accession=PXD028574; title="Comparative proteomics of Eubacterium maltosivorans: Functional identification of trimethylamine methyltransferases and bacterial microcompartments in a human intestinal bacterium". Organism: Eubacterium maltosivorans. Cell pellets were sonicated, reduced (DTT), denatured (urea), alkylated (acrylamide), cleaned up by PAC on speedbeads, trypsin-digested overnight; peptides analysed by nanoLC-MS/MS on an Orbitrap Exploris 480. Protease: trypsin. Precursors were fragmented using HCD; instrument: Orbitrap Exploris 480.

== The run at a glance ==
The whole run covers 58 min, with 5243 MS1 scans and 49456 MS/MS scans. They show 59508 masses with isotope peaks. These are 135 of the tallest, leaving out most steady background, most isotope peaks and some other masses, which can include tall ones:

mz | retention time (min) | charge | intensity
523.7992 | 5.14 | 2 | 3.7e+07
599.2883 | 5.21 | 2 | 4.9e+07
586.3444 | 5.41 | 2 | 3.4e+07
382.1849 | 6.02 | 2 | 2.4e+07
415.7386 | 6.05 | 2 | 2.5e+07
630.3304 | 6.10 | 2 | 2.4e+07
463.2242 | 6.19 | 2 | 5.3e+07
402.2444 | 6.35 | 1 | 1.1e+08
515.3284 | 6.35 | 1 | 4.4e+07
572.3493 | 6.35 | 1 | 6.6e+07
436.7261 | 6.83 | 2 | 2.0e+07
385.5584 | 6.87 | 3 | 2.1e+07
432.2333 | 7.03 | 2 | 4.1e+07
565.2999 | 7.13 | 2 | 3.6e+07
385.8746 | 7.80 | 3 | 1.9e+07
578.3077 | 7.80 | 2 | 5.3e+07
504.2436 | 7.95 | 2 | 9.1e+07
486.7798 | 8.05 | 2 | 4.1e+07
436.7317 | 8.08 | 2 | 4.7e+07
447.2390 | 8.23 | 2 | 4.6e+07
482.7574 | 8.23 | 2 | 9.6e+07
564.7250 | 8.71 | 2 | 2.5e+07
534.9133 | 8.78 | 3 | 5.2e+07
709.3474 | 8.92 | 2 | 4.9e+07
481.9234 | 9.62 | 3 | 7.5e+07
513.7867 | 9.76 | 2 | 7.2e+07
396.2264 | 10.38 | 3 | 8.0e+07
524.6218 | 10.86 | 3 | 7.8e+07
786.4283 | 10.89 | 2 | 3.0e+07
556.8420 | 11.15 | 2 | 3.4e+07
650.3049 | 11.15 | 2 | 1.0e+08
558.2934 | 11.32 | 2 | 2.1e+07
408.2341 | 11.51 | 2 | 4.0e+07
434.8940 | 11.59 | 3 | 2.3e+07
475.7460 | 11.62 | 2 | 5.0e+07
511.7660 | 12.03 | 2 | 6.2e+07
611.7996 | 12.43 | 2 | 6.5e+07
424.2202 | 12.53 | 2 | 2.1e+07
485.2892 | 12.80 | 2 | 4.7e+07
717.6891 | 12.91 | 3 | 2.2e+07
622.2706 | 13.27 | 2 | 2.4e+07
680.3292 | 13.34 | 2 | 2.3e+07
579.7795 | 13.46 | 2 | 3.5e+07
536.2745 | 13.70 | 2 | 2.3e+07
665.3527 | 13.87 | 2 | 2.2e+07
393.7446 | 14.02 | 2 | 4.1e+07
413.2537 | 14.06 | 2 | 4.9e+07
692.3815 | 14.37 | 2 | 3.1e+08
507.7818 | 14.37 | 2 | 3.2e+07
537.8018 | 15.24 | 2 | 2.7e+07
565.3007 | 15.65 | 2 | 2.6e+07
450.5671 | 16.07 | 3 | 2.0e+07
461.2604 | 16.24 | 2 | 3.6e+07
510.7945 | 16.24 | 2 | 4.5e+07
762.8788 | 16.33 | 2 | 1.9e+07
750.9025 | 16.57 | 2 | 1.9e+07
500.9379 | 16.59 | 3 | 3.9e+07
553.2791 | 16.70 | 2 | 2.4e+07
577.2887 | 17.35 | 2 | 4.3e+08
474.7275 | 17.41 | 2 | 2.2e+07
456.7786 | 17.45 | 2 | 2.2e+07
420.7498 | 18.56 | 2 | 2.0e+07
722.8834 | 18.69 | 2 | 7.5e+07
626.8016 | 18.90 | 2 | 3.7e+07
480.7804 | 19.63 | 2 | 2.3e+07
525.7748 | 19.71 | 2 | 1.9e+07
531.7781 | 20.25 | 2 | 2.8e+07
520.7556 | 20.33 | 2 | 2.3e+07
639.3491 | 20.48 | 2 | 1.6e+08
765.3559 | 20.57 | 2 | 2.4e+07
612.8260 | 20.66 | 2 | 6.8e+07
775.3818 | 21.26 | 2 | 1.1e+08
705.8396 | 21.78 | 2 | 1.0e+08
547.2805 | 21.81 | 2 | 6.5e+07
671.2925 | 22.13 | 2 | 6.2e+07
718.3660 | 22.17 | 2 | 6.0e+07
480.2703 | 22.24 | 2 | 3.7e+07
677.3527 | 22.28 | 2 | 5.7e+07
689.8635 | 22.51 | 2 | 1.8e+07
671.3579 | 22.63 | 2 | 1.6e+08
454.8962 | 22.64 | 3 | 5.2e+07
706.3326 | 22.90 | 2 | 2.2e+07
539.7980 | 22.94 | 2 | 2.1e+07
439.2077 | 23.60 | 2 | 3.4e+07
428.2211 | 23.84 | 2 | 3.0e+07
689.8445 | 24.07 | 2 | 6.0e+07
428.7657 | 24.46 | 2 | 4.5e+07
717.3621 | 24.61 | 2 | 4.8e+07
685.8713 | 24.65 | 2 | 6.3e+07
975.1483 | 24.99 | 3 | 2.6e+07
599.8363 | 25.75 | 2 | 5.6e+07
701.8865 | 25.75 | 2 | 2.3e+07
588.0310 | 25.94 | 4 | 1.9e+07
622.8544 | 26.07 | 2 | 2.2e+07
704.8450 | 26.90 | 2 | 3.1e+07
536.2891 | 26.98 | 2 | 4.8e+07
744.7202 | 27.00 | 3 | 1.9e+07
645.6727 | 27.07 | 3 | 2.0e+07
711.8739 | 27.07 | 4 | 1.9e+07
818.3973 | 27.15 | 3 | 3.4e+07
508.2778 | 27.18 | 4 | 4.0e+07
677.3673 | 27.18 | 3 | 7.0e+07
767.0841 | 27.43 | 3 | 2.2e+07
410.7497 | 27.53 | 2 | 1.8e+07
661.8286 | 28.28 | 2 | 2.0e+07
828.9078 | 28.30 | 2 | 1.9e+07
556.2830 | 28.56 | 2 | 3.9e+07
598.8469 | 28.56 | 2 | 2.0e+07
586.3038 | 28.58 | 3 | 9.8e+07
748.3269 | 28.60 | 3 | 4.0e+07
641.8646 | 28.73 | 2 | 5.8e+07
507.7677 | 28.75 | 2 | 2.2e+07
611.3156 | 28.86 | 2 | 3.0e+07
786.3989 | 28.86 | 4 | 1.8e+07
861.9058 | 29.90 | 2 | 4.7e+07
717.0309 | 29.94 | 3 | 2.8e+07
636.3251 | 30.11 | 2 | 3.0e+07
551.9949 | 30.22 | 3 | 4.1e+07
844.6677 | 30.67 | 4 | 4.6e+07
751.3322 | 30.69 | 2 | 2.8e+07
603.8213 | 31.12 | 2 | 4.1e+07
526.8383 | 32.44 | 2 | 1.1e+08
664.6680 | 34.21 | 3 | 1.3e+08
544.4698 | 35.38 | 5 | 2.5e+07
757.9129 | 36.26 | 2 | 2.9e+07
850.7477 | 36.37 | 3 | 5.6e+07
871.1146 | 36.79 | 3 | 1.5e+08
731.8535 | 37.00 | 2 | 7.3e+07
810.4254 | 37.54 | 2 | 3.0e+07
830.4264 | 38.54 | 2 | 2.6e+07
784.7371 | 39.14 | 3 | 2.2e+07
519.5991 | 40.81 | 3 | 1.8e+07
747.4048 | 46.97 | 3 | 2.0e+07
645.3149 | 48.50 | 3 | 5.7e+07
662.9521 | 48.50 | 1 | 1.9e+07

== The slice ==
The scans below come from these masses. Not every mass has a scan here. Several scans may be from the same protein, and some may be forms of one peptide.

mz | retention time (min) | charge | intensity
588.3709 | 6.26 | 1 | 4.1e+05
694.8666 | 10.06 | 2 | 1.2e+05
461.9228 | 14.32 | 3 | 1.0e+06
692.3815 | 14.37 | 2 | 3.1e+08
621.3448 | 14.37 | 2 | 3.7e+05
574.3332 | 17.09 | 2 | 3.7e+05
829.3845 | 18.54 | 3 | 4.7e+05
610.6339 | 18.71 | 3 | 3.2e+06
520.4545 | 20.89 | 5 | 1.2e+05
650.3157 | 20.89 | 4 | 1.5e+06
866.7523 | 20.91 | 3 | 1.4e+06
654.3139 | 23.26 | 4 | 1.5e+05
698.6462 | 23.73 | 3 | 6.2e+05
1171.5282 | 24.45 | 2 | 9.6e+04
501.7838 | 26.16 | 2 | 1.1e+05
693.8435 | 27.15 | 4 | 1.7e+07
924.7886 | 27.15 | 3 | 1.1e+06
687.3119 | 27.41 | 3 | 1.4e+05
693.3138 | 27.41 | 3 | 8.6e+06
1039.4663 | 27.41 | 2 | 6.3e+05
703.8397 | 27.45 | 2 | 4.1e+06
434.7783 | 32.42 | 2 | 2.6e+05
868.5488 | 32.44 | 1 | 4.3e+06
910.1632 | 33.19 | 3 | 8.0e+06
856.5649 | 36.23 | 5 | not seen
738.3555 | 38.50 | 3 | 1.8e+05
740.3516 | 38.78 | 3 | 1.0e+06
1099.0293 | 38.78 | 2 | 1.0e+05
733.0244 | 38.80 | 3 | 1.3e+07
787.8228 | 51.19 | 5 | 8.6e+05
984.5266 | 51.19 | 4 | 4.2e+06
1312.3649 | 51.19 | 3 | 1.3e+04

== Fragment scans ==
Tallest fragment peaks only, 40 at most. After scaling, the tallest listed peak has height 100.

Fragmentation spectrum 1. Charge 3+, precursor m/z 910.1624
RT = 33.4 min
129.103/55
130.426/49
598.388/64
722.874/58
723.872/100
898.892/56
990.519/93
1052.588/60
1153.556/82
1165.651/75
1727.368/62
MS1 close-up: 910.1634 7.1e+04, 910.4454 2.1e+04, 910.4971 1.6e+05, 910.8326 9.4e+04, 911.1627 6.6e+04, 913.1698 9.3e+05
Putative IDs:
  KVVISAPAGNDLPTIVYGVNEETLTK: 60%
Peak annotations:
129.103/55 "y1-H2O"
130.426/49 "?"
598.388/64 "b6"
722.874/58 "?"
723.872/100 "?"
898.892/56 "?"
990.519/93 "y9"
1052.588/60 "b11"
1153.556/82 "y10"
1165.651/75 "b12"
1727.368/62 "?"

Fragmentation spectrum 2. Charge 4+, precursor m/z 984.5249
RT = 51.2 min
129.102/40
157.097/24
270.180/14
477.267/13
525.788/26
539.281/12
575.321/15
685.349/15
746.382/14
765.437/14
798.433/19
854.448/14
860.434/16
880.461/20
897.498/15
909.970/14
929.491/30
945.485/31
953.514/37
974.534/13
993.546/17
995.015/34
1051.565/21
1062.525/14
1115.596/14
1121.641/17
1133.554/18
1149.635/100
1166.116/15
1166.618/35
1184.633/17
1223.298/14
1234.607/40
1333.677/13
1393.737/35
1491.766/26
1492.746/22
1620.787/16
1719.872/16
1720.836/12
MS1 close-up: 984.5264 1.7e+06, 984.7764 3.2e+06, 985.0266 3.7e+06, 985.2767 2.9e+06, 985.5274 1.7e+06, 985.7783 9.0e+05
Putative IDs:
  GVLDGGAQRVPVPTGSLTQLVAVVEGTVTADQVNEAMKK: 99%
Peak annotations:
129.102/40 "a2"
157.097/24 "b2"
270.180/14 "b3"
477.267/13 "b10^2"
525.788/26 "b11^2"
539.281/12 "internal PVPTGS"
575.321/15 "b12^2"
685.349/15 "?"
746.382/14 "y14^2"
765.437/14 "?"
798.433/19 "?"
854.448/14 "b9"
860.434/16 "y16^2"
880.461/20 "?"
897.498/15 "?"
909.970/14 "y17^2"
929.491/30 "y27^3"
945.485/31 "y18^2"
953.514/37 "b10"
974.534/13 "?"
993.546/17 "?"
995.015/34 "y19^2"
1051.565/21 "y20^2"
1062.525/14 "y9"
1115.596/14 "y21^2"
1121.641/17 "a12"
1133.554/18 "y10"
1149.635/100 "b12"
1166.116/15 "y22^2"
1166.618/35 "y22^2 13C"
1184.633/17 "?"
1223.298/14 "?"
1234.607/40 "y11"
1333.677/13 "y12"
1393.737/35 "y27^2"
1491.766/26 "?"
1492.746/22 "?"
1620.787/16 "y15"
1719.872/16 "y16"
1720.836/12 "?"

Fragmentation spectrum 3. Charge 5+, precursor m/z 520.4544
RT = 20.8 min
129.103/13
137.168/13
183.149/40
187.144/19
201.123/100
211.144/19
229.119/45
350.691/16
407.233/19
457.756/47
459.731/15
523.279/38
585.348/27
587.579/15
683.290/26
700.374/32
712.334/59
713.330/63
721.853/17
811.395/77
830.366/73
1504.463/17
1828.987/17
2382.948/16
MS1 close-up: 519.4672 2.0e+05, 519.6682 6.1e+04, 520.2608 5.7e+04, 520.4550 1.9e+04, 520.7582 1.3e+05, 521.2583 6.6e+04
Putative IDs:
  KGYMTTVHAYTGDQMTLDGPQRK: 90%
Peak annotations:
129.103/13 "y1-H2O"
137.168/13 "?"
183.149/40 "?"
187.144/19 "?"
201.123/100 "?"
211.144/19 "?"
229.119/45 "?"
350.691/16 "y6^2"
407.233/19 "y7^2"
457.756/47 "y8^2"
459.731/15 "b8^2"
523.279/38 "y9^2"
585.348/27 "y5"
587.579/15 "?"
683.290/26 "?"
700.374/32 "y6"
712.334/59 "?"
713.330/63 "b13^2"
721.853/17 "?"
811.395/77 "?"
830.366/73 "?"
1504.463/17 "?"
1828.987/17 "?"
2382.948/16 "?"

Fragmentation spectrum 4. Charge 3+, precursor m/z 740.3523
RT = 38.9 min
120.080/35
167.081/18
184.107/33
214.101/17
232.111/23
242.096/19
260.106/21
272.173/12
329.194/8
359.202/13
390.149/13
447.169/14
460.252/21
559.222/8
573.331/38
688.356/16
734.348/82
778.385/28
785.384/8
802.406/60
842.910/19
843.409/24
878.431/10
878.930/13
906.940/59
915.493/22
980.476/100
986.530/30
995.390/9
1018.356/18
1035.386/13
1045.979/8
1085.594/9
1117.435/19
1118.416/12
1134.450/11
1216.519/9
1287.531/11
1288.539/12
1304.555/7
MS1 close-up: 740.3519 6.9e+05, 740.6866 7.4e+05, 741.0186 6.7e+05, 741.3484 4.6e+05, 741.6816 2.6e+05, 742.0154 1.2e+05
Putative IDs:
  QMFGAEGYEVVAINDLTSPR plus a sodium ion in place of a proton (+21.982 Da), site not determined: 90%
Peak annotations:
120.080/35 "imm(F)"
167.081/18 "?"
184.107/33 "?"
214.101/17 "?"
232.111/23 "a2"
242.096/19 "b2-H2O"
260.106/21 "b2"
272.173/12 "y2"
329.194/8 "?"
359.202/13 "y3"
390.149/13 "b3-NH3"
447.169/14 "b4-NH3"
460.252/21 "y4"
559.222/8 "?"
573.331/38 "y5"
688.356/16 "y6"
734.348/82 "prec-H2O^3"
778.385/28 "y14^2"
785.384/8 "y7-NH3"
802.406/60 "y7"
842.910/19 "y15^2"
843.409/24 "y15^2 13C"
878.431/10 "y16^2"
878.930/13 "y16^2 13C"
906.940/59 "y17^2"
915.493/22 "y8"
980.476/100 "y18^2"
986.530/30 "y9"
995.390/9 "?"
1018.356/18 "b9-NH3"
1035.386/13 "b9"
1045.979/8 "y19^2"
1085.594/9 "y10"
1117.435/19 "b10-NH3"
1118.416/12 "?"
1134.450/11 "b10"
1216.519/9 "?"
1287.531/11 "b12-NH3"
1288.539/12 "b12-NH3 13C"
1304.555/7 "b12"

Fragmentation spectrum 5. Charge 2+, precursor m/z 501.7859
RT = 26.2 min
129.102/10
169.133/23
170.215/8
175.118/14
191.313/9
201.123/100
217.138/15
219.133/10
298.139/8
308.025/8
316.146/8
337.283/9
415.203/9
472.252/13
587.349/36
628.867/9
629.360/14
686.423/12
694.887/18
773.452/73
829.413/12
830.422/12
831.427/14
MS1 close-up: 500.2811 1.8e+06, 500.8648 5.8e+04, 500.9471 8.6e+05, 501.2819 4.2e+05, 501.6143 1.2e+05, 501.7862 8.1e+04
Putative IDs:
  DISVGEIIR at M+1: 99%
Peak annotations:
129.102/10 "?"
169.133/23 "?"
170.215/8 "?"
175.118/14 "y1"
191.313/9 "?"
201.123/100 "a2"
217.138/15 "?"
219.133/10 "?"
298.139/8 "b3-H2O"
308.025/8 "?"
316.146/8 "b3"
337.283/9 "?"
415.203/9 "?"
472.252/13 "?"
587.349/36 "y5"
628.867/9 "?"
629.360/14 "?"
686.423/12 "y6"
694.887/18 "?"
773.452/73 "y7"
829.413/12 "?"
830.422/12 "?"
831.427/14 "?"

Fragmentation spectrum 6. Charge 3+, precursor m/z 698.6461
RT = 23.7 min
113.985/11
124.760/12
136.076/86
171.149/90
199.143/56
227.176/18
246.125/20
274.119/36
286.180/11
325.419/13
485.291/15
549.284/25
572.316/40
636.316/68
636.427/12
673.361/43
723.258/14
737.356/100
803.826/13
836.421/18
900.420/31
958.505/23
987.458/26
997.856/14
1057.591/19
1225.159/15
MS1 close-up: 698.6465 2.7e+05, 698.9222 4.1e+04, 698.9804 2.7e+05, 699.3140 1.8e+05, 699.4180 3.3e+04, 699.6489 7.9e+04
Putative IDs:
  VVSWYDNENSYTSQM[+15.9949]VR: 90%
Peak annotations:
113.985/11 "?"
124.760/12 "?"
136.076/86 "imm(Y)"
171.149/90 "a2"
199.143/56 "b2"
227.176/18 "?"
246.125/20 "internal SW-CO"
274.119/36 "internal SW"
286.180/11 "b3"
325.419/13 "?"
485.291/15 "?"
549.284/25 "y4"
572.316/40 "y5-CH4SO"
636.316/68 "y5"
636.427/12 "?"
673.361/43 "y6-CH4SO"
723.258/14 "?"
737.356/100 "y6"
803.826/13 "?"
836.421/18 "?"
900.420/31 "y7"
958.505/23 "?"
987.458/26 "y8"
997.856/14 "?"
1057.591/19 "?"
1225.159/15 "?"

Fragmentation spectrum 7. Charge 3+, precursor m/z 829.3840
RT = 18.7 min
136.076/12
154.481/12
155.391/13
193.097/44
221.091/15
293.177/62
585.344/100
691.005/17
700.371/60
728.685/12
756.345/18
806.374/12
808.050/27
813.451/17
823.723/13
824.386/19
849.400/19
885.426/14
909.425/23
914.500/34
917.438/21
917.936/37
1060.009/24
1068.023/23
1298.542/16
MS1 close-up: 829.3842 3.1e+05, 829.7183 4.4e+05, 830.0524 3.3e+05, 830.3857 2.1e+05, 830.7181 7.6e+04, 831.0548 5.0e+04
Putative IDs:
  GYM[+15.9949]TTVHAYTGDQMTLDGPQRK: 85%
Peak annotations:
136.076/12 "imm(Y)"
154.481/12 "?"
155.391/13 "?"
193.097/44 "a2"
221.091/15 "b2"
293.177/62 "y5^2"
585.344/100 "y5"
691.005/17 "?"
700.371/60 "y6"
728.685/12 "?"
756.345/18 "?"
806.374/12 "?"
808.050/27 "prec-CH4SO^3"
813.451/17 "y7"
823.723/13 "?"
824.386/19 "?"
849.400/19 "?"
885.426/14 "?"
909.425/23 "y16^2"
914.500/34 "y8"
917.438/21 "?"
917.936/37 "?"
1060.009/24 "y19^2"
1068.023/23 "?"
1298.542/16 "?"

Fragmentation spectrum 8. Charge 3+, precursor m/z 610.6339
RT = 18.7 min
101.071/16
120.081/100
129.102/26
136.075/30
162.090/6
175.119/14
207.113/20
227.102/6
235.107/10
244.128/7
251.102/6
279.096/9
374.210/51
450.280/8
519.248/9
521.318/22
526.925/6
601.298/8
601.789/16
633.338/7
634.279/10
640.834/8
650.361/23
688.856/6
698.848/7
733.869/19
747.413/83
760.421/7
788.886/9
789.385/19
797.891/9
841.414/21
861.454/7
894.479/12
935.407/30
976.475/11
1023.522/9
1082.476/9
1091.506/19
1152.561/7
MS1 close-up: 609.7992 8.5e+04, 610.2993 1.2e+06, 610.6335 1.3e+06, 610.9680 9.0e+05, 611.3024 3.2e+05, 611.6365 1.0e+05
Putative IDs:
  FSQADKEEFPEAFKR at M+1: 90%
Peak annotations:
101.071/16 "imm(Q)"
120.081/100 "imm(F)"
129.102/26 "?"
136.075/30 "?"
162.090/6 "?"
175.119/14 "y1"
207.113/20 "a2"
227.102/6 "internal PE"
235.107/10 "b2"
244.128/7 "internal DK"
251.102/6 "?"
279.096/9 "?"
374.210/51 "y6^2"
450.280/8 "y3"
519.248/9 "?"
521.318/22 "y4"
526.925/6 "?"
601.298/8 "?"
601.789/16 "?"
633.338/7 "y5-NH3"
634.279/10 "?"
640.834/8 "y10^2"
650.361/23 "y5"
688.856/6 "?"
698.848/7 "?"
733.869/19 "y12^2"
747.413/83 "y6"
760.421/7 "?"
788.886/9 "y13-H2O^2"
789.385/19 "y13-NH3^2"
797.891/9 "y13^2"
841.414/21 "y14^2"
861.454/7 "?"
894.479/12 "y7"
935.407/30 "b8"
976.475/11 "?"
1023.522/9 "y8"
1082.476/9 "b9"
1091.506/19 "?"
1152.561/7 "y9"

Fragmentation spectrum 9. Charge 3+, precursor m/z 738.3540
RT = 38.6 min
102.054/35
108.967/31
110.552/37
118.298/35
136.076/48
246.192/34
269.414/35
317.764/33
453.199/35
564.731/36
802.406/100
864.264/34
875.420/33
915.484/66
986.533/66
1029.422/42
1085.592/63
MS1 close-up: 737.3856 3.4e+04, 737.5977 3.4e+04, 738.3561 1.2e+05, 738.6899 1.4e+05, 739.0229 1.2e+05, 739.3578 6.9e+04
Relative to scan 4, the neutral mass is about 5.99 Da lighter. Shared peaks include that scan's y7, y8, y9 and y10.
Putative IDs:
  QM[+15.9949]FGAEGYEVVAINDLTSPR: 60%
Peak annotations:
102.054/35 "imm(E)"
108.967/31 "?"
110.552/37 "?"
118.298/35 "?"
136.076/48 "imm(Y)"
246.192/34 "?"
269.414/35 "?"
317.764/33 "?"
453.199/35 "?"
564.731/36 "?"
802.406/100 "y7"
864.264/34 "?"
875.420/33 "?"
915.484/66 "y8"
986.533/66 "y9"
1029.422/42 "?"
1085.592/63 "y10"

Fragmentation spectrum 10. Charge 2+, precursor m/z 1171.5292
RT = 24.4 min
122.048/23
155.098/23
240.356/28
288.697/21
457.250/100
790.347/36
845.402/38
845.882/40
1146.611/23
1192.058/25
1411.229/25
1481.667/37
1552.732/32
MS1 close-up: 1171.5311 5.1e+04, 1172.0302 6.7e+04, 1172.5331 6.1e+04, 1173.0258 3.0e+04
Putative IDs:
  GYMTTVHAYTGDQMTLDGPQR: 60%
Peak annotations:
122.048/23 "?"
155.098/23 "?"
240.356/28 "?"
288.697/21 "?"
457.250/100 "y4"
790.347/36 "b7"
845.402/38 "y15^2"
845.882/40 "?"
1146.611/23 "?"
1192.058/25 "?"
1411.229/25 "?"
1481.667/37 "y13"
1552.732/32 "y14"

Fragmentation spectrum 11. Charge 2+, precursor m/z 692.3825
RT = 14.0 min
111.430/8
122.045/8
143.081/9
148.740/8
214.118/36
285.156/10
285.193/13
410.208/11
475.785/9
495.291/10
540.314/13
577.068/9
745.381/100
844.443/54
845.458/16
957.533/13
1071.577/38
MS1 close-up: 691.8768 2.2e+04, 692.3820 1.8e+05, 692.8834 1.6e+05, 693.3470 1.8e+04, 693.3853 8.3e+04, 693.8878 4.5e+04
Putative IDs:
  AAAVNIVPNSTGAAK: 90%
Peak annotations:
111.430/8 "?"
122.045/8 "?"
143.081/9 "b2"
148.740/8 "?"
214.118/36 "b3"
285.156/10 "internal AVN"
285.193/13 "?"
410.208/11 "b5-NH3"
475.785/9 "?"
495.291/10 "?"
540.314/13 "b6"
577.068/9 "?"
745.381/100 "y8"
844.443/54 "y9"
845.458/16 "?"
957.533/13 "y10"
1071.577/38 "y11"

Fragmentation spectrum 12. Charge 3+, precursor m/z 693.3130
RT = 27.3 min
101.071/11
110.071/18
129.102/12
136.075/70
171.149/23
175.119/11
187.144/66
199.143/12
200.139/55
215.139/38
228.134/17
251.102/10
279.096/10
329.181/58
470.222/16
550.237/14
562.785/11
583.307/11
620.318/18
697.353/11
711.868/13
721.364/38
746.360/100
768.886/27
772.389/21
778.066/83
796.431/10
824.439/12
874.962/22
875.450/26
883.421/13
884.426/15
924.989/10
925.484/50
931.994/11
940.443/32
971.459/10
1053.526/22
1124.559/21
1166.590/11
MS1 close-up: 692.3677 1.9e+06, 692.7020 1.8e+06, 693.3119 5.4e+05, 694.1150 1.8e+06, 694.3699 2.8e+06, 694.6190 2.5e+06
Against scan 6, the neutral mass is about 16.00 Da lighter. Recurring here: that scan's b2. Moved by the same mass: scan 6's y5 to 620.318, y6 to 721.364, y7 to 884.426, y8 to 971.459.
Putative IDs:
  VVSWYDNENSYTSQMVR: 90%
Peak annotations:
101.071/11 "imm(Q)"
110.071/18 "?"
129.102/12 "?"
136.075/70 "imm(Y)"
171.149/23 "a2"
175.119/11 "y1"
187.144/66 "?"
199.143/12 "b2"
200.139/55 "?"
215.139/38 "?"
228.134/17 "?"
251.102/10 "?"
279.096/10 "?"
329.181/58 "?"
470.222/16 "?"
550.237/14 "?"
562.785/11 "?"
583.307/11 "?"
620.318/18 "y5"
697.353/11 "?"
711.868/13 "?"
721.364/38 "y6"
746.360/100 "?"
768.886/27 "?"
772.389/21 "?"
778.066/83 "?"
796.431/10 "?"
824.439/12 "?"
874.962/22 "?"
875.450/26 "?"
883.421/13 "?"
884.426/15 "y7"
924.989/10 "?"
925.484/50 "?"
931.994/11 "?"
940.443/32 "?"
971.459/10 "y8"
1053.526/22 "?"
1124.559/21 "?"
1166.590/11 "?"
Likely also present: TLNIPEDKLNVNGGAIALGHPVGASGCR, charge 4, m/z 694.12; its peaks: b2 215.139, b3 329.181, y6 550.237, y8 746.360, y9 883.421, y10 940.443, y11 1053.526, y12 1124.559

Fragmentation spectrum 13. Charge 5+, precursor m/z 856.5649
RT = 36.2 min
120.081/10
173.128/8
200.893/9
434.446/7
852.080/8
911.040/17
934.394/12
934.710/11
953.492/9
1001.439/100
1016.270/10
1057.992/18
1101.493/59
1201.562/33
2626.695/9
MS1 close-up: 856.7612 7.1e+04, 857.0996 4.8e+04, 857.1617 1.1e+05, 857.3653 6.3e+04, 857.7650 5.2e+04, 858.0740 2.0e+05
Putative IDs: no peptide assigned

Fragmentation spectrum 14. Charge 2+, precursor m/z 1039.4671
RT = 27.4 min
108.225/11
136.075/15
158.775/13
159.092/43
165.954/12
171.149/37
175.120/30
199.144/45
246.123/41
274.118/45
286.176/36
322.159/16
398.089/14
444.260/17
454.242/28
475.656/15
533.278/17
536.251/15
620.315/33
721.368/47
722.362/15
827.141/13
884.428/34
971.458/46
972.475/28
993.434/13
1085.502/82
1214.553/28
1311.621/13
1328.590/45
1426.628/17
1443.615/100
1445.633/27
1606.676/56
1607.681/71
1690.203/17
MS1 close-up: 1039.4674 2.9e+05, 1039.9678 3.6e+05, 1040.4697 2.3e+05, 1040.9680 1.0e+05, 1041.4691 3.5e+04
Same neutral mass as scan 12, at another charge and at about the same time. Shared peaks include scan 12's b2, y1, y5, y6, y7 and y8.
Putative IDs:
  VVSWYDNENSYTSQMVR: 99%
Peak annotations:
108.225/11 "?"
136.075/15 "imm(Y)"
158.775/13 "?"
159.092/43 "imm(W)"
165.954/12 "?"
171.149/37 "a2"
175.120/30 "y1"
199.144/45 "b2"
246.123/41 "internal SW-CO"
274.118/45 "internal SW"
286.176/36 "b3"
322.159/16 "?"
398.089/14 "?"
444.260/17 "?"
454.242/28 "b4-H2O"
475.656/15 "?"
533.278/17 "?"
536.251/15 "internal VSWY"
620.315/33 "y5"
721.368/47 "y6"
722.362/15 "?"
827.141/13 "?"
884.428/34 "y7"
971.458/46 "y8"
972.475/28 "?"
993.434/13 "b8"
1085.502/82 "y9"
1214.553/28 "y10"
1311.621/13 "?"
1328.590/45 "y11"
1426.628/17 "?"
1443.615/100 "y12"
1445.633/27 "?"
1606.676/56 "y13"
1607.681/71 "y13 13C"
1690.203/17 "?"

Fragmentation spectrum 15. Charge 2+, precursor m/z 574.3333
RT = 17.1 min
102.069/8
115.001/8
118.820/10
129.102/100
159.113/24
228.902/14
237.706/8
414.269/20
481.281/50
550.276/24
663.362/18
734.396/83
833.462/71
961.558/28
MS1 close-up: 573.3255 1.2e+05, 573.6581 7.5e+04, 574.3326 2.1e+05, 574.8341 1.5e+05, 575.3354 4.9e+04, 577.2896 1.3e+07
Putative IDs:
  SVKVAINGFGR: 99%
Peak annotations:
102.069/8 "?"
115.001/8 "?"
118.820/10 "?"
129.102/100 "?"
159.113/24 "a2"
228.902/14 "?"
237.706/8 "?"
414.269/20 "b4"
481.281/50 "y9^2"
550.276/24 "y5"
663.362/18 "y6"
734.396/83 "y7"
833.462/71 "y8"
961.558/28 "y9"

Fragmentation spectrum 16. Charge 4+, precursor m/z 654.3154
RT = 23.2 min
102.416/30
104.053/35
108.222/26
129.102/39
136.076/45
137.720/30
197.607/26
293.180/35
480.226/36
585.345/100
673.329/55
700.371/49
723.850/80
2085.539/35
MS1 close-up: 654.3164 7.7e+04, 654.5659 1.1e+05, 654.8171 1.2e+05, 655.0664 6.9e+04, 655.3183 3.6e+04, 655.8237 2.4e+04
Compared with scan 7, this peptide measures about 128.10 Da heavier. The peaks in common include scan 7's y5, y5^2 and y6.
Putative IDs:
  KGYM[+15.9949]TTVHAYTGDQMTLDGPQRK: 60%
Peak annotations:
102.416/30 "?"
104.053/35 "imm(M)"
108.222/26 "?"
129.102/39 "y1-H2O"
136.076/45 "imm(Y)"
137.720/30 "?"
197.607/26 "?"
293.180/35 "y5^2"
480.226/36 "?"
585.345/100 "y5"
673.329/55 "y12^2"
700.371/49 "y6"
723.850/80 "y13^2"
2085.539/35 "?"

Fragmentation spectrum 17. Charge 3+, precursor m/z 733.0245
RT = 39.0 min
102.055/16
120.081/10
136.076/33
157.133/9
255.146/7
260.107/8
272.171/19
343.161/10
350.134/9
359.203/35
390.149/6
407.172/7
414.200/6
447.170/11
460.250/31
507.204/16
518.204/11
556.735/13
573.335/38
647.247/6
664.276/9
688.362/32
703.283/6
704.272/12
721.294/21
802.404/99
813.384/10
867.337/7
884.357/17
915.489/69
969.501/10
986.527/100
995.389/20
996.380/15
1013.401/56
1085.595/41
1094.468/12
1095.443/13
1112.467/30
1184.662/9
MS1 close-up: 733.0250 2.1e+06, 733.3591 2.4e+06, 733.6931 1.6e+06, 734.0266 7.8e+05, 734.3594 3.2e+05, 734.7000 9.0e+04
Compared with scan 4, the neutral mass is about 21.98 Da lighter. The peaks in common include scan 4's y3, y4, y5, y6, y7, y8, y9 and y10. Shifted by that mass: scan 4's b9 to 1013.401, b10 to 1112.467.
Putative IDs:
  QMFGAEGYEVVAINDLTSPR: 99%
Peak annotations:
102.055/16 "imm(E)"
120.081/10 "imm(F)"
136.076/33 "imm(Y)"
157.133/9 "?"
255.146/7 "y2-NH3"
260.107/8 "b2"
272.171/19 "y2"
343.161/10 "internal IND"
350.134/9 "internal EGY"
359.203/35 "y3"
390.149/6 "b3-NH3"
407.172/7 "b3"
414.200/6 "internal AIND"
447.170/11 "b4-NH3"
460.250/31 "y4"
507.204/16 "?"
518.204/11 "b5-NH3"
556.735/13 "?"
573.335/38 "y5"
647.247/6 "b6-NH3"
664.276/9 "b6"
688.362/32 "y6"
703.283/6 "b7-H2O"
704.272/12 "b7-NH3"
721.294/21 "b7"
802.404/99 "y7"
813.384/10 "?"
867.337/7 "b8-NH3"
884.357/17 "b8"
915.489/69 "y8"
969.501/10 "?"
986.527/100 "y9"
995.389/20 "b9-H2O"
996.380/15 "b9-NH3"
1013.401/56 "b9"
1085.595/41 "y10"
1094.468/12 "b10-H2O"
1095.443/13 "b10-NH3"
1112.467/30 "b10"
1184.662/9 "y11"

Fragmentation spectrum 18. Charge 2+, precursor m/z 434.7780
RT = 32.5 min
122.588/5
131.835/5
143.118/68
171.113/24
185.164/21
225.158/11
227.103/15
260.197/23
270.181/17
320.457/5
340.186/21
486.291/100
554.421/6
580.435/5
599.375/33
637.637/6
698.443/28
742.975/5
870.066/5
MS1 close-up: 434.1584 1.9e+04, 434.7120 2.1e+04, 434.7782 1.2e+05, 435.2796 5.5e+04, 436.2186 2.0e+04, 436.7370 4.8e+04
Putative IDs:
  GLVIPELK: 98%
Peak annotations:
122.588/5 "?"
131.835/5 "?"
143.118/68 "a2"
171.113/24 "b2"
185.164/21 "?"
225.158/11 "?"
227.103/15 "internal PE"
260.197/23 "y2"
270.181/17 "b3"
320.457/5 "?"
340.186/21 "internal IPE"
486.291/100 "y4"
554.421/6 "?"
580.435/5 "?"
599.375/33 "y5"
637.637/6 "?"
698.443/28 "y6"
742.975/5 "?"
870.066/5 "?"

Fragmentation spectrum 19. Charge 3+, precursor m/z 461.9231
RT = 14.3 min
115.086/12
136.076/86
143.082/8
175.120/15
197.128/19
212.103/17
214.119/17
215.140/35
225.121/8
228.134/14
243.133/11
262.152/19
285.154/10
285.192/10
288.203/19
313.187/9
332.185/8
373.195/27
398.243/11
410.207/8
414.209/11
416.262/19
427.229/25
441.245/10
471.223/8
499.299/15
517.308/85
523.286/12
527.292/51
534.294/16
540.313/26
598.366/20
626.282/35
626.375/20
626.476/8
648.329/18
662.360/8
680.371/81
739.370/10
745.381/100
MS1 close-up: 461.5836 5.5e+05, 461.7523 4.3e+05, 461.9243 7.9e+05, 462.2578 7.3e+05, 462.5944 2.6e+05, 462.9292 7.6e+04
The same neutral mass as scan 11, in a different charge state and at about the same time. Shared peaks include that scan's b2, b3, b6 and y8.
Putative IDs:
  AAAVNIVPNSTGAAK: 99%
Peak annotations:
115.086/12 "a2"
136.076/86 "?"
143.082/8 "b2"
175.120/15 "?"
197.128/19 "?"
212.103/17 "?"
214.119/17 "b3"
215.140/35 "?"
225.121/8 "?"
228.134/14 "?"
243.133/11 "?"
262.152/19 "?"
285.154/10 "internal AVN"
285.192/10 "a4"
288.203/19 "?"
313.187/9 "b4"
332.185/8 "?"
373.195/27 "y8^2"
398.243/11 "internal AVNI"
410.207/8 "b5-NH3"
414.209/11 "?"
416.262/19 "?"
427.229/25 "b5"
441.245/10 "?"
471.223/8 "?"
499.299/15 "?"
517.308/85 "?"
523.286/12 "b6-NH3"
527.292/51 "y11-H2O^2"
534.294/16 "y6"
540.313/26 "b6"
598.366/20 "?"
626.282/35 "?"
626.375/20 "?"
626.476/8 "?"
648.329/18 "y7"
662.360/8 "?"
680.371/81 "?"
739.370/10 "?"
745.381/100 "y8"

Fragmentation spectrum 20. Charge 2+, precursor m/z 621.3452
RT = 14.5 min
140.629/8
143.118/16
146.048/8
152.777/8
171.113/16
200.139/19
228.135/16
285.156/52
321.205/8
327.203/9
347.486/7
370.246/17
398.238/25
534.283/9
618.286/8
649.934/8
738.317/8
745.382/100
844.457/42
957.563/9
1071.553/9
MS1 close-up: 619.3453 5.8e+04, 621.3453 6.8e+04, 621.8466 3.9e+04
Relative to scan 19, this peptide measures about 142.07 Da lighter. The peaks in common include scan 19's y6 and y8. Shifted by that mass: that scan's b4 to 171.113 (b2 here), b5 to 285.156 (b3 here), b6 to 398.238 (b4 here).
Putative IDs:
  AVNIVPNSTGAAK: 90%
Peak annotations:
140.629/8 "?"
143.118/16 "a2"
146.048/8 "?"
152.777/8 "?"
171.113/16 "b2"
200.139/19 "y2-H2O"
228.135/16 "internal NI"
285.156/52 "b3"
321.205/8 "?"
327.203/9 "internal VNI"
347.486/7 "?"
370.246/17 "a4"
398.238/25 "b4"
534.283/9 "y6"
618.286/8 "?"
649.934/8 "?"
738.317/8 "?"
745.382/100 "y8"
844.457/42 "y9"
957.563/9 "?"
1071.553/9 "?"

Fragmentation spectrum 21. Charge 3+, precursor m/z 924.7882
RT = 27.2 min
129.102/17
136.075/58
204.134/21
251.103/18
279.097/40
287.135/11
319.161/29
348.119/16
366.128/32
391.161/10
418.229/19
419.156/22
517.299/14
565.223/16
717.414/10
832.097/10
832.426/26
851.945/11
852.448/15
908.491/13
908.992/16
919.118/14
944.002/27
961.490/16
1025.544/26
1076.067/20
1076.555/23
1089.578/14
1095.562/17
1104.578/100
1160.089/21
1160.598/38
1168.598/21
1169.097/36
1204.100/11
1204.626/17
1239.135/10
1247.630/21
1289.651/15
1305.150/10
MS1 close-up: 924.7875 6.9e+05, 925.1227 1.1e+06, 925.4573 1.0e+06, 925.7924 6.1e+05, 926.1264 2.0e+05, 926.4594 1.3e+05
Putative IDs:
  YDSAQGTYALADKVEAKEDSIVVDGK: 99%
Peak annotations:
129.102/17 "y1-H2O"
136.075/58 "imm(Y)"
204.134/21 "y2"
251.103/18 "a2"
279.097/40 "b2"
287.135/11 "internal SAQ"
319.161/29 "y3"
348.119/16 "b3-H2O"
366.128/32 "b3"
391.161/10 "?"
418.229/19 "y4"
419.156/22 "b4-H2O"
517.299/14 "y5"
565.223/16 "b5"
717.414/10 "y7"
832.097/10 "y24^3"
832.426/26 "y8"
851.945/11 "y16^2"
852.448/15 "y16^2 13C"
908.491/13 "y17^2"
908.992/16 "y17^2 13C"
919.118/14 "prec-NH3^3"
944.002/27 "y18^2"
961.490/16 "y9"
1025.544/26 "y19^2"
1076.067/20 "y20^2"
1076.555/23 "?"
1089.578/14 "y10"
1095.562/17 "y21-H2O^2"
1104.578/100 "y21^2"
1160.089/21 "y22-NH3^2"
1160.598/38 "y11"
1168.598/21 "y22^2"
1169.097/36 "y22^2 13C"
1204.100/11 "y23^2"
1204.626/17 "?"
1239.135/10 "y24-NH3^2"
1247.630/21 "y24^2"
1289.651/15 "y12"
1305.150/10 "y25^2"

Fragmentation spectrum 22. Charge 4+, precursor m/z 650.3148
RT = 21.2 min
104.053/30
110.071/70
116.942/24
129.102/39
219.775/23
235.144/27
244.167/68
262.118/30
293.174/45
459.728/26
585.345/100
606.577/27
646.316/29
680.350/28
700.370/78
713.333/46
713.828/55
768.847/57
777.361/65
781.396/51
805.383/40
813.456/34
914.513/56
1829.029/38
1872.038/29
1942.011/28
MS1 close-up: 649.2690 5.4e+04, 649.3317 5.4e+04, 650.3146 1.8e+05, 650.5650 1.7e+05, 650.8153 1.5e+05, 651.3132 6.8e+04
Same neutral mass as scan 3, at another charge and at about the same time. Recurring here: that scan's b8^2, b13^2, y5 and y6.
Putative IDs:
  KGYMTTVHAYTGDQMTLDGPQRK: 90%
Peak annotations:
104.053/30 "imm(M)"
110.071/70 "imm(H)"
116.942/24 "?"
129.102/39 "y1-H2O"
219.775/23 "?"
235.144/27 "?"
244.167/68 "?"
262.118/30 "?"
293.174/45 "y5^2"
459.728/26 "b8^2"
585.345/100 "y5"
606.577/27 "?"
646.316/29 "?"
680.350/28 "?"
700.370/78 "y6"
713.333/46 "b13^2"
713.828/55 "?"
768.847/57 "b14-NH3^2"
777.361/65 "b14^2"
781.396/51 "b7"
805.383/40 "y14^2"
813.456/34 "y7"
914.513/56 "y8"
1829.029/38 "?"
1872.038/29 "?"
1942.011/28 "?"

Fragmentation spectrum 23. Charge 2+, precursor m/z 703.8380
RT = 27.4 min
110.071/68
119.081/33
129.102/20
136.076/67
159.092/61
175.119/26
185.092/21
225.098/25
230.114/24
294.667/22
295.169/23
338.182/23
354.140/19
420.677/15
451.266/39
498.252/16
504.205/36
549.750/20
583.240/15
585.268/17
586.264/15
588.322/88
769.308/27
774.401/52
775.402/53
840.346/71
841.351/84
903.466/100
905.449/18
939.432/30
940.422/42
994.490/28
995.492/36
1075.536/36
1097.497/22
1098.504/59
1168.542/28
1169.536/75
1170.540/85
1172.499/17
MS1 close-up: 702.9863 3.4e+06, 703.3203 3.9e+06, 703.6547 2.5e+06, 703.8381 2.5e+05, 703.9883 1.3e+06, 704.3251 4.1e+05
Putative IDs:
  PSFGDPFAANVER: 90%
Peak annotations:
110.071/68 "?"
119.081/33 "?"
129.102/20 "?"
136.076/67 "?"
159.092/61 "?"
175.119/26 "y1"
185.092/21 "b2"
225.098/25 "?"
230.114/24 "?"
294.667/22 "?"
295.169/23 "?"
338.182/23 "?"
354.140/19 "?"
420.677/15 "?"
451.266/39 "?"
498.252/16 "?"
504.205/36 "b5"
549.750/20 "?"
583.240/15 "b6-H2O"
585.268/17 "?"
586.264/15 "?"
588.322/88 "y5"
769.308/27 "?"
774.401/52 "?"
775.402/53 "?"
840.346/71 "?"
841.351/84 "?"
903.466/100 "y8"
905.449/18 "?"
939.432/30 "?"
940.422/42 "?"
994.490/28 "?"
995.492/36 "?"
1075.536/36 "y10"
1097.497/22 "?"
1098.504/59 "?"
1168.542/28 "?"
1169.536/75 "?"
1170.540/85 "?"
1172.499/17 "?"
Likely also present: TQSHEADAVACGYWHLYR, charge 3, m/z 702.99; its peaks: b2 230.114, y2 338.182, y3 451.266, b7 769.308, y5 774.401, b8 840.346, y7 994.490, y8 1097.497, y9 1168.542

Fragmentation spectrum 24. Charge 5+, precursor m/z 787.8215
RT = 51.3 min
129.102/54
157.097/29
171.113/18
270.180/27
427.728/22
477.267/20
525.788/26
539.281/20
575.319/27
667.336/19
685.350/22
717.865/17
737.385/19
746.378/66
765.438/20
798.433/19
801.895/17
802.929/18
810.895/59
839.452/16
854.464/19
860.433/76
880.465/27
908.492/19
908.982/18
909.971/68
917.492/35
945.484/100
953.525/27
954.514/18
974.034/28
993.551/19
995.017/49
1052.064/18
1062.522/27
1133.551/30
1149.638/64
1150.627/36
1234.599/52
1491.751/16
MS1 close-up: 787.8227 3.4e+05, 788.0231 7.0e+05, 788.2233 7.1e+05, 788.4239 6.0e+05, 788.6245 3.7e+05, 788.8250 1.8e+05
The same neutral mass as scan 2, in a different charge state and at about the same time. The peaks in common include scan 2's y9, y10, y11, y14^2, y16^2, y17^2, y18^2 and y19^2.
Putative IDs:
  GVLDGGAQRVPVPTGSLTQLVAVVEGTVTADQVNEAMKK: 99%
Peak annotations:
129.102/54 "a2"
157.097/29 "b2"
171.113/18 "internal VA"
270.180/27 "b3"
427.728/22 "b9^2"
477.267/20 "b10^2"
525.788/26 "b11^2"
539.281/20 "internal PVPTGS"
575.319/27 "b12^2"
667.336/19 "y12^2"
685.350/22 "?"
717.865/17 "y13^2"
737.385/19 "b16-H2O^2"
746.378/66 "y14^2"
765.438/20 "?"
798.433/19 "?"
801.895/17 "y15-H2O^2"
802.929/18 "b17^2"
810.895/59 "y15^2"
839.452/16 "?"
854.464/19 "?"
860.433/76 "y16^2"
880.465/27 "?"
908.492/19 "b19-H2O^2"
908.982/18 "b19-NH3^2"
909.971/68 "y17^2"
917.492/35 "b19^2"
945.484/100 "y18^2"
953.525/27 "b10"
954.514/18 "?"
974.034/28 "b20^2"
993.551/19 "?"
995.017/49 "y19^2"
1052.064/18 "?"
1062.522/27 "y9"
1133.551/30 "y10"
1149.638/64 "b12"
1150.627/36 "?"
1234.599/52 "y11"
1491.751/16 "y14"

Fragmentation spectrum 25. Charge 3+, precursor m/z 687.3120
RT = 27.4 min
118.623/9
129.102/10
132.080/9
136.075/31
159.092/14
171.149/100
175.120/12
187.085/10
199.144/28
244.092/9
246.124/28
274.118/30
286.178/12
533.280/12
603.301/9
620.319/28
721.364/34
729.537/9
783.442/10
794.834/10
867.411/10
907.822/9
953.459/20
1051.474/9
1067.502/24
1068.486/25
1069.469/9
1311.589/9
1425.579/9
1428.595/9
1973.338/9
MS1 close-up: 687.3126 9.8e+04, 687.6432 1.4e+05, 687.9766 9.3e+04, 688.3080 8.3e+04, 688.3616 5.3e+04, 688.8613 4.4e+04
Against scan 12, this peptide measures about 18.00 Da lighter. Shared peaks include scan 12's b2, y1, y5 and y6. Shifted by that mass: scan 12's y8 to 953.459.
Putative IDs:
  VVSWYDNENS[-18.0106]YTSQMVR: 85%
Peak annotations:
118.623/9 "?"
129.102/10 "?"
132.080/9 "?"
136.075/31 "imm(Y)"
159.092/14 "imm(W)"
171.149/100 "a2"
175.120/12 "y1"
187.085/10 "?"
199.144/28 "b2"
244.092/9 "internal NE"
246.124/28 "internal SW-CO"
274.118/30 "internal SW"
286.178/12 "b3"
533.280/12 "y4"
603.301/9 "y5-NH3"
620.319/28 "y5"
721.364/34 "y6"
729.537/9 "?"
783.442/10 "?"
794.834/10 "y13^2"
867.411/10 "y7-NH3"
907.822/9 "?"
953.459/20 "y8"
1051.474/9 "?"
1067.502/24 "y9"
1068.486/25 "?"
1069.469/9 "?"
1311.589/9 "?"
1425.579/9 "y12"
1428.595/9 "?"
1973.338/9 "?"

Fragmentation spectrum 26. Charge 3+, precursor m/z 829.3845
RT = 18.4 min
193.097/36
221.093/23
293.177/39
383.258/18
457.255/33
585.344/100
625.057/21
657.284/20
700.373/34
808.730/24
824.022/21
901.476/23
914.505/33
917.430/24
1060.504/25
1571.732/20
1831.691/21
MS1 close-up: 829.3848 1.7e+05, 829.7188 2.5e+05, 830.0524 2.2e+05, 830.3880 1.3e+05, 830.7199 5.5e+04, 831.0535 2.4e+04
The same precursor as scan 7 and at about the same time. A modification may sit on another residue here, which would move the fragments between the two sites. The peaks in common include that scan's b2, y5, y5^2, y6 and y8.
Putative IDs:
  GYMTTVHAYTGDQM[+15.9949]TLDGPQRK: 55%
Peak annotations:
193.097/36 "a2"
221.093/23 "b2"
293.177/39 "y5^2"
383.258/18 "?"
457.255/33 "?"
585.344/100 "y5"
625.057/21 "?"
657.284/20 "?"
700.373/34 "y6"
808.730/24 "?"
824.022/21 "?"
901.476/23 "?"
914.505/33 "y8"
917.430/24 "y16^2"
1060.504/25 "?"
1571.732/20 "?"
1831.691/21 "?"

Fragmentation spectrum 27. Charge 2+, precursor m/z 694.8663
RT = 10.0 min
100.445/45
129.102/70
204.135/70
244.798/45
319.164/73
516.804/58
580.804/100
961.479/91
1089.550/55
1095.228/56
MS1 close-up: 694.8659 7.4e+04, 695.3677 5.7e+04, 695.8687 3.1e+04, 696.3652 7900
Relative to scan 21, the neutral mass is about 1383.62 Da lighter. Shared peaks include that scan's y2, y3 and y9.
Putative IDs:
  VEAKEDSIVVDGK: 90%
Peak annotations:
100.445/45 "?"
129.102/70 "y1-H2O"
204.135/70 "y2"
244.798/45 "?"
319.164/73 "y3"
516.804/58 "?"
580.804/100 "y11^2"
961.479/91 "y9"
1089.550/55 "?"
1095.228/56 "?"

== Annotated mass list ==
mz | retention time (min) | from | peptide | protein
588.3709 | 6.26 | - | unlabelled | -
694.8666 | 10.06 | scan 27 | VEAKEDSIVVDGK | gap
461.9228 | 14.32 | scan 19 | AAAVNIVPNSTGAAK | gap
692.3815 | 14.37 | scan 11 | AAAVNIVPNSTGAAK | gap
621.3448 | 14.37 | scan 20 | AVNIVPNSTGAAK | gap
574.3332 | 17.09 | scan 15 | SVKVAINGFGR | gap
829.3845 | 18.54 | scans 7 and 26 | GYM[+15.9949]TTVHAYTGDQMTLDGPQRK | gap
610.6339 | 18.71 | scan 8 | FSQADKEEFPEAFKR at M+1 | iorA
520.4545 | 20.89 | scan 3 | KGYMTTVHAYTGDQMTLDGPQRK | gap
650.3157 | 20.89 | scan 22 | KGYMTTVHAYTGDQMTLDGPQRK | gap
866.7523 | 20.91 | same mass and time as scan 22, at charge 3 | KGYMTTVHAYTGDQMTLDGPQRK | gap
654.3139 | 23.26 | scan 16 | KGYM[+15.9949]TTVHAYTGDQMTLDGPQRK (uncertain) | gap, if the peptide is right
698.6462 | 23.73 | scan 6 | VVSWYDNENSYTSQM[+15.9949]VR | gap
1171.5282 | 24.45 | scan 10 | GYMTTVHAYTGDQMTLDGPQR (uncertain) | gap, if the peptide is right
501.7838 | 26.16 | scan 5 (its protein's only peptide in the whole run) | DISVGEIIR at M+1 | Rrf2 family transcriptional regulator (A0A4P9C7M1) (rests on one peptide)
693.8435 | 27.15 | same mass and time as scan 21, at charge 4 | YDSAQGTYALADKVEAKEDSIVVDGK | gap
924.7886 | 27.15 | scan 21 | YDSAQGTYALADKVEAKEDSIVVDGK | gap
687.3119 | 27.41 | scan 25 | VVSWYDNENS[-18.0106]YTSQMVR | gap
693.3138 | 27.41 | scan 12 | VVSWYDNENSYTSQMVR | gap
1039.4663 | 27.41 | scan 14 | VVSWYDNENSYTSQMVR | gap
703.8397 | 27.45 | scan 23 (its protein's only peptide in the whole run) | PSFGDPFAANVER | Ubiquinone biosynthesis protein COQ7 (A0A4V1GM44) (rests on one peptide)
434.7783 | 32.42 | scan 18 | GLVIPELK | gap
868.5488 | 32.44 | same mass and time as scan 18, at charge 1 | GLVIPELK | gap
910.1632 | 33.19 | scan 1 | KVVISAPAGNDLPTIVYGVNEETLTK (uncertain) | gap, if the peptide is right
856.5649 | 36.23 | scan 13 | unlabelled | -
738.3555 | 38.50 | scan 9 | QM[+15.9949]FGAEGYEVVAINDLTSPR (uncertain) | gap, if the peptide is right
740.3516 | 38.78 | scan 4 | QMFGAEGYEVVAINDLTSPR plus a sodium ion in place of a proton (+21.982 Da), site not determined | gap
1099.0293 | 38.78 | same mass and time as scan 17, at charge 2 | QMFGAEGYEVVAINDLTSPR | gap
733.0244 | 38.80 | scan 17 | QMFGAEGYEVVAINDLTSPR | gap
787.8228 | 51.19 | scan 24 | GVLDGGAQRVPVPTGSLTQLVAVVEGTVTADQVNEAMKK | gap
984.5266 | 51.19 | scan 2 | GVLDGGAQRVPVPTGSLTQLVAVVEGTVTADQVNEAMKK | gap
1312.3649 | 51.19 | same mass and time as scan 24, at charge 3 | GVLDGGAQRVPVPTGSLTQLVAVVEGTVTADQVNEAMKK | gap

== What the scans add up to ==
- Scans 2, 3, 4, 6, 7, 11, 12, 14, 15, 17, 18, 19, 20, 21, 22, 24, 25 and 27: 11 peptides of Glyceraldehyde-3-phosphate dehydrogenase (gap, A0A4P9CD46). These scans cover residues 2-12, 20-39, 47-72, 173-195, 203-217, 220-266 and 312-328 of its 337 residues. Scans 1, 9, 10, 16 and 26 may belong here too.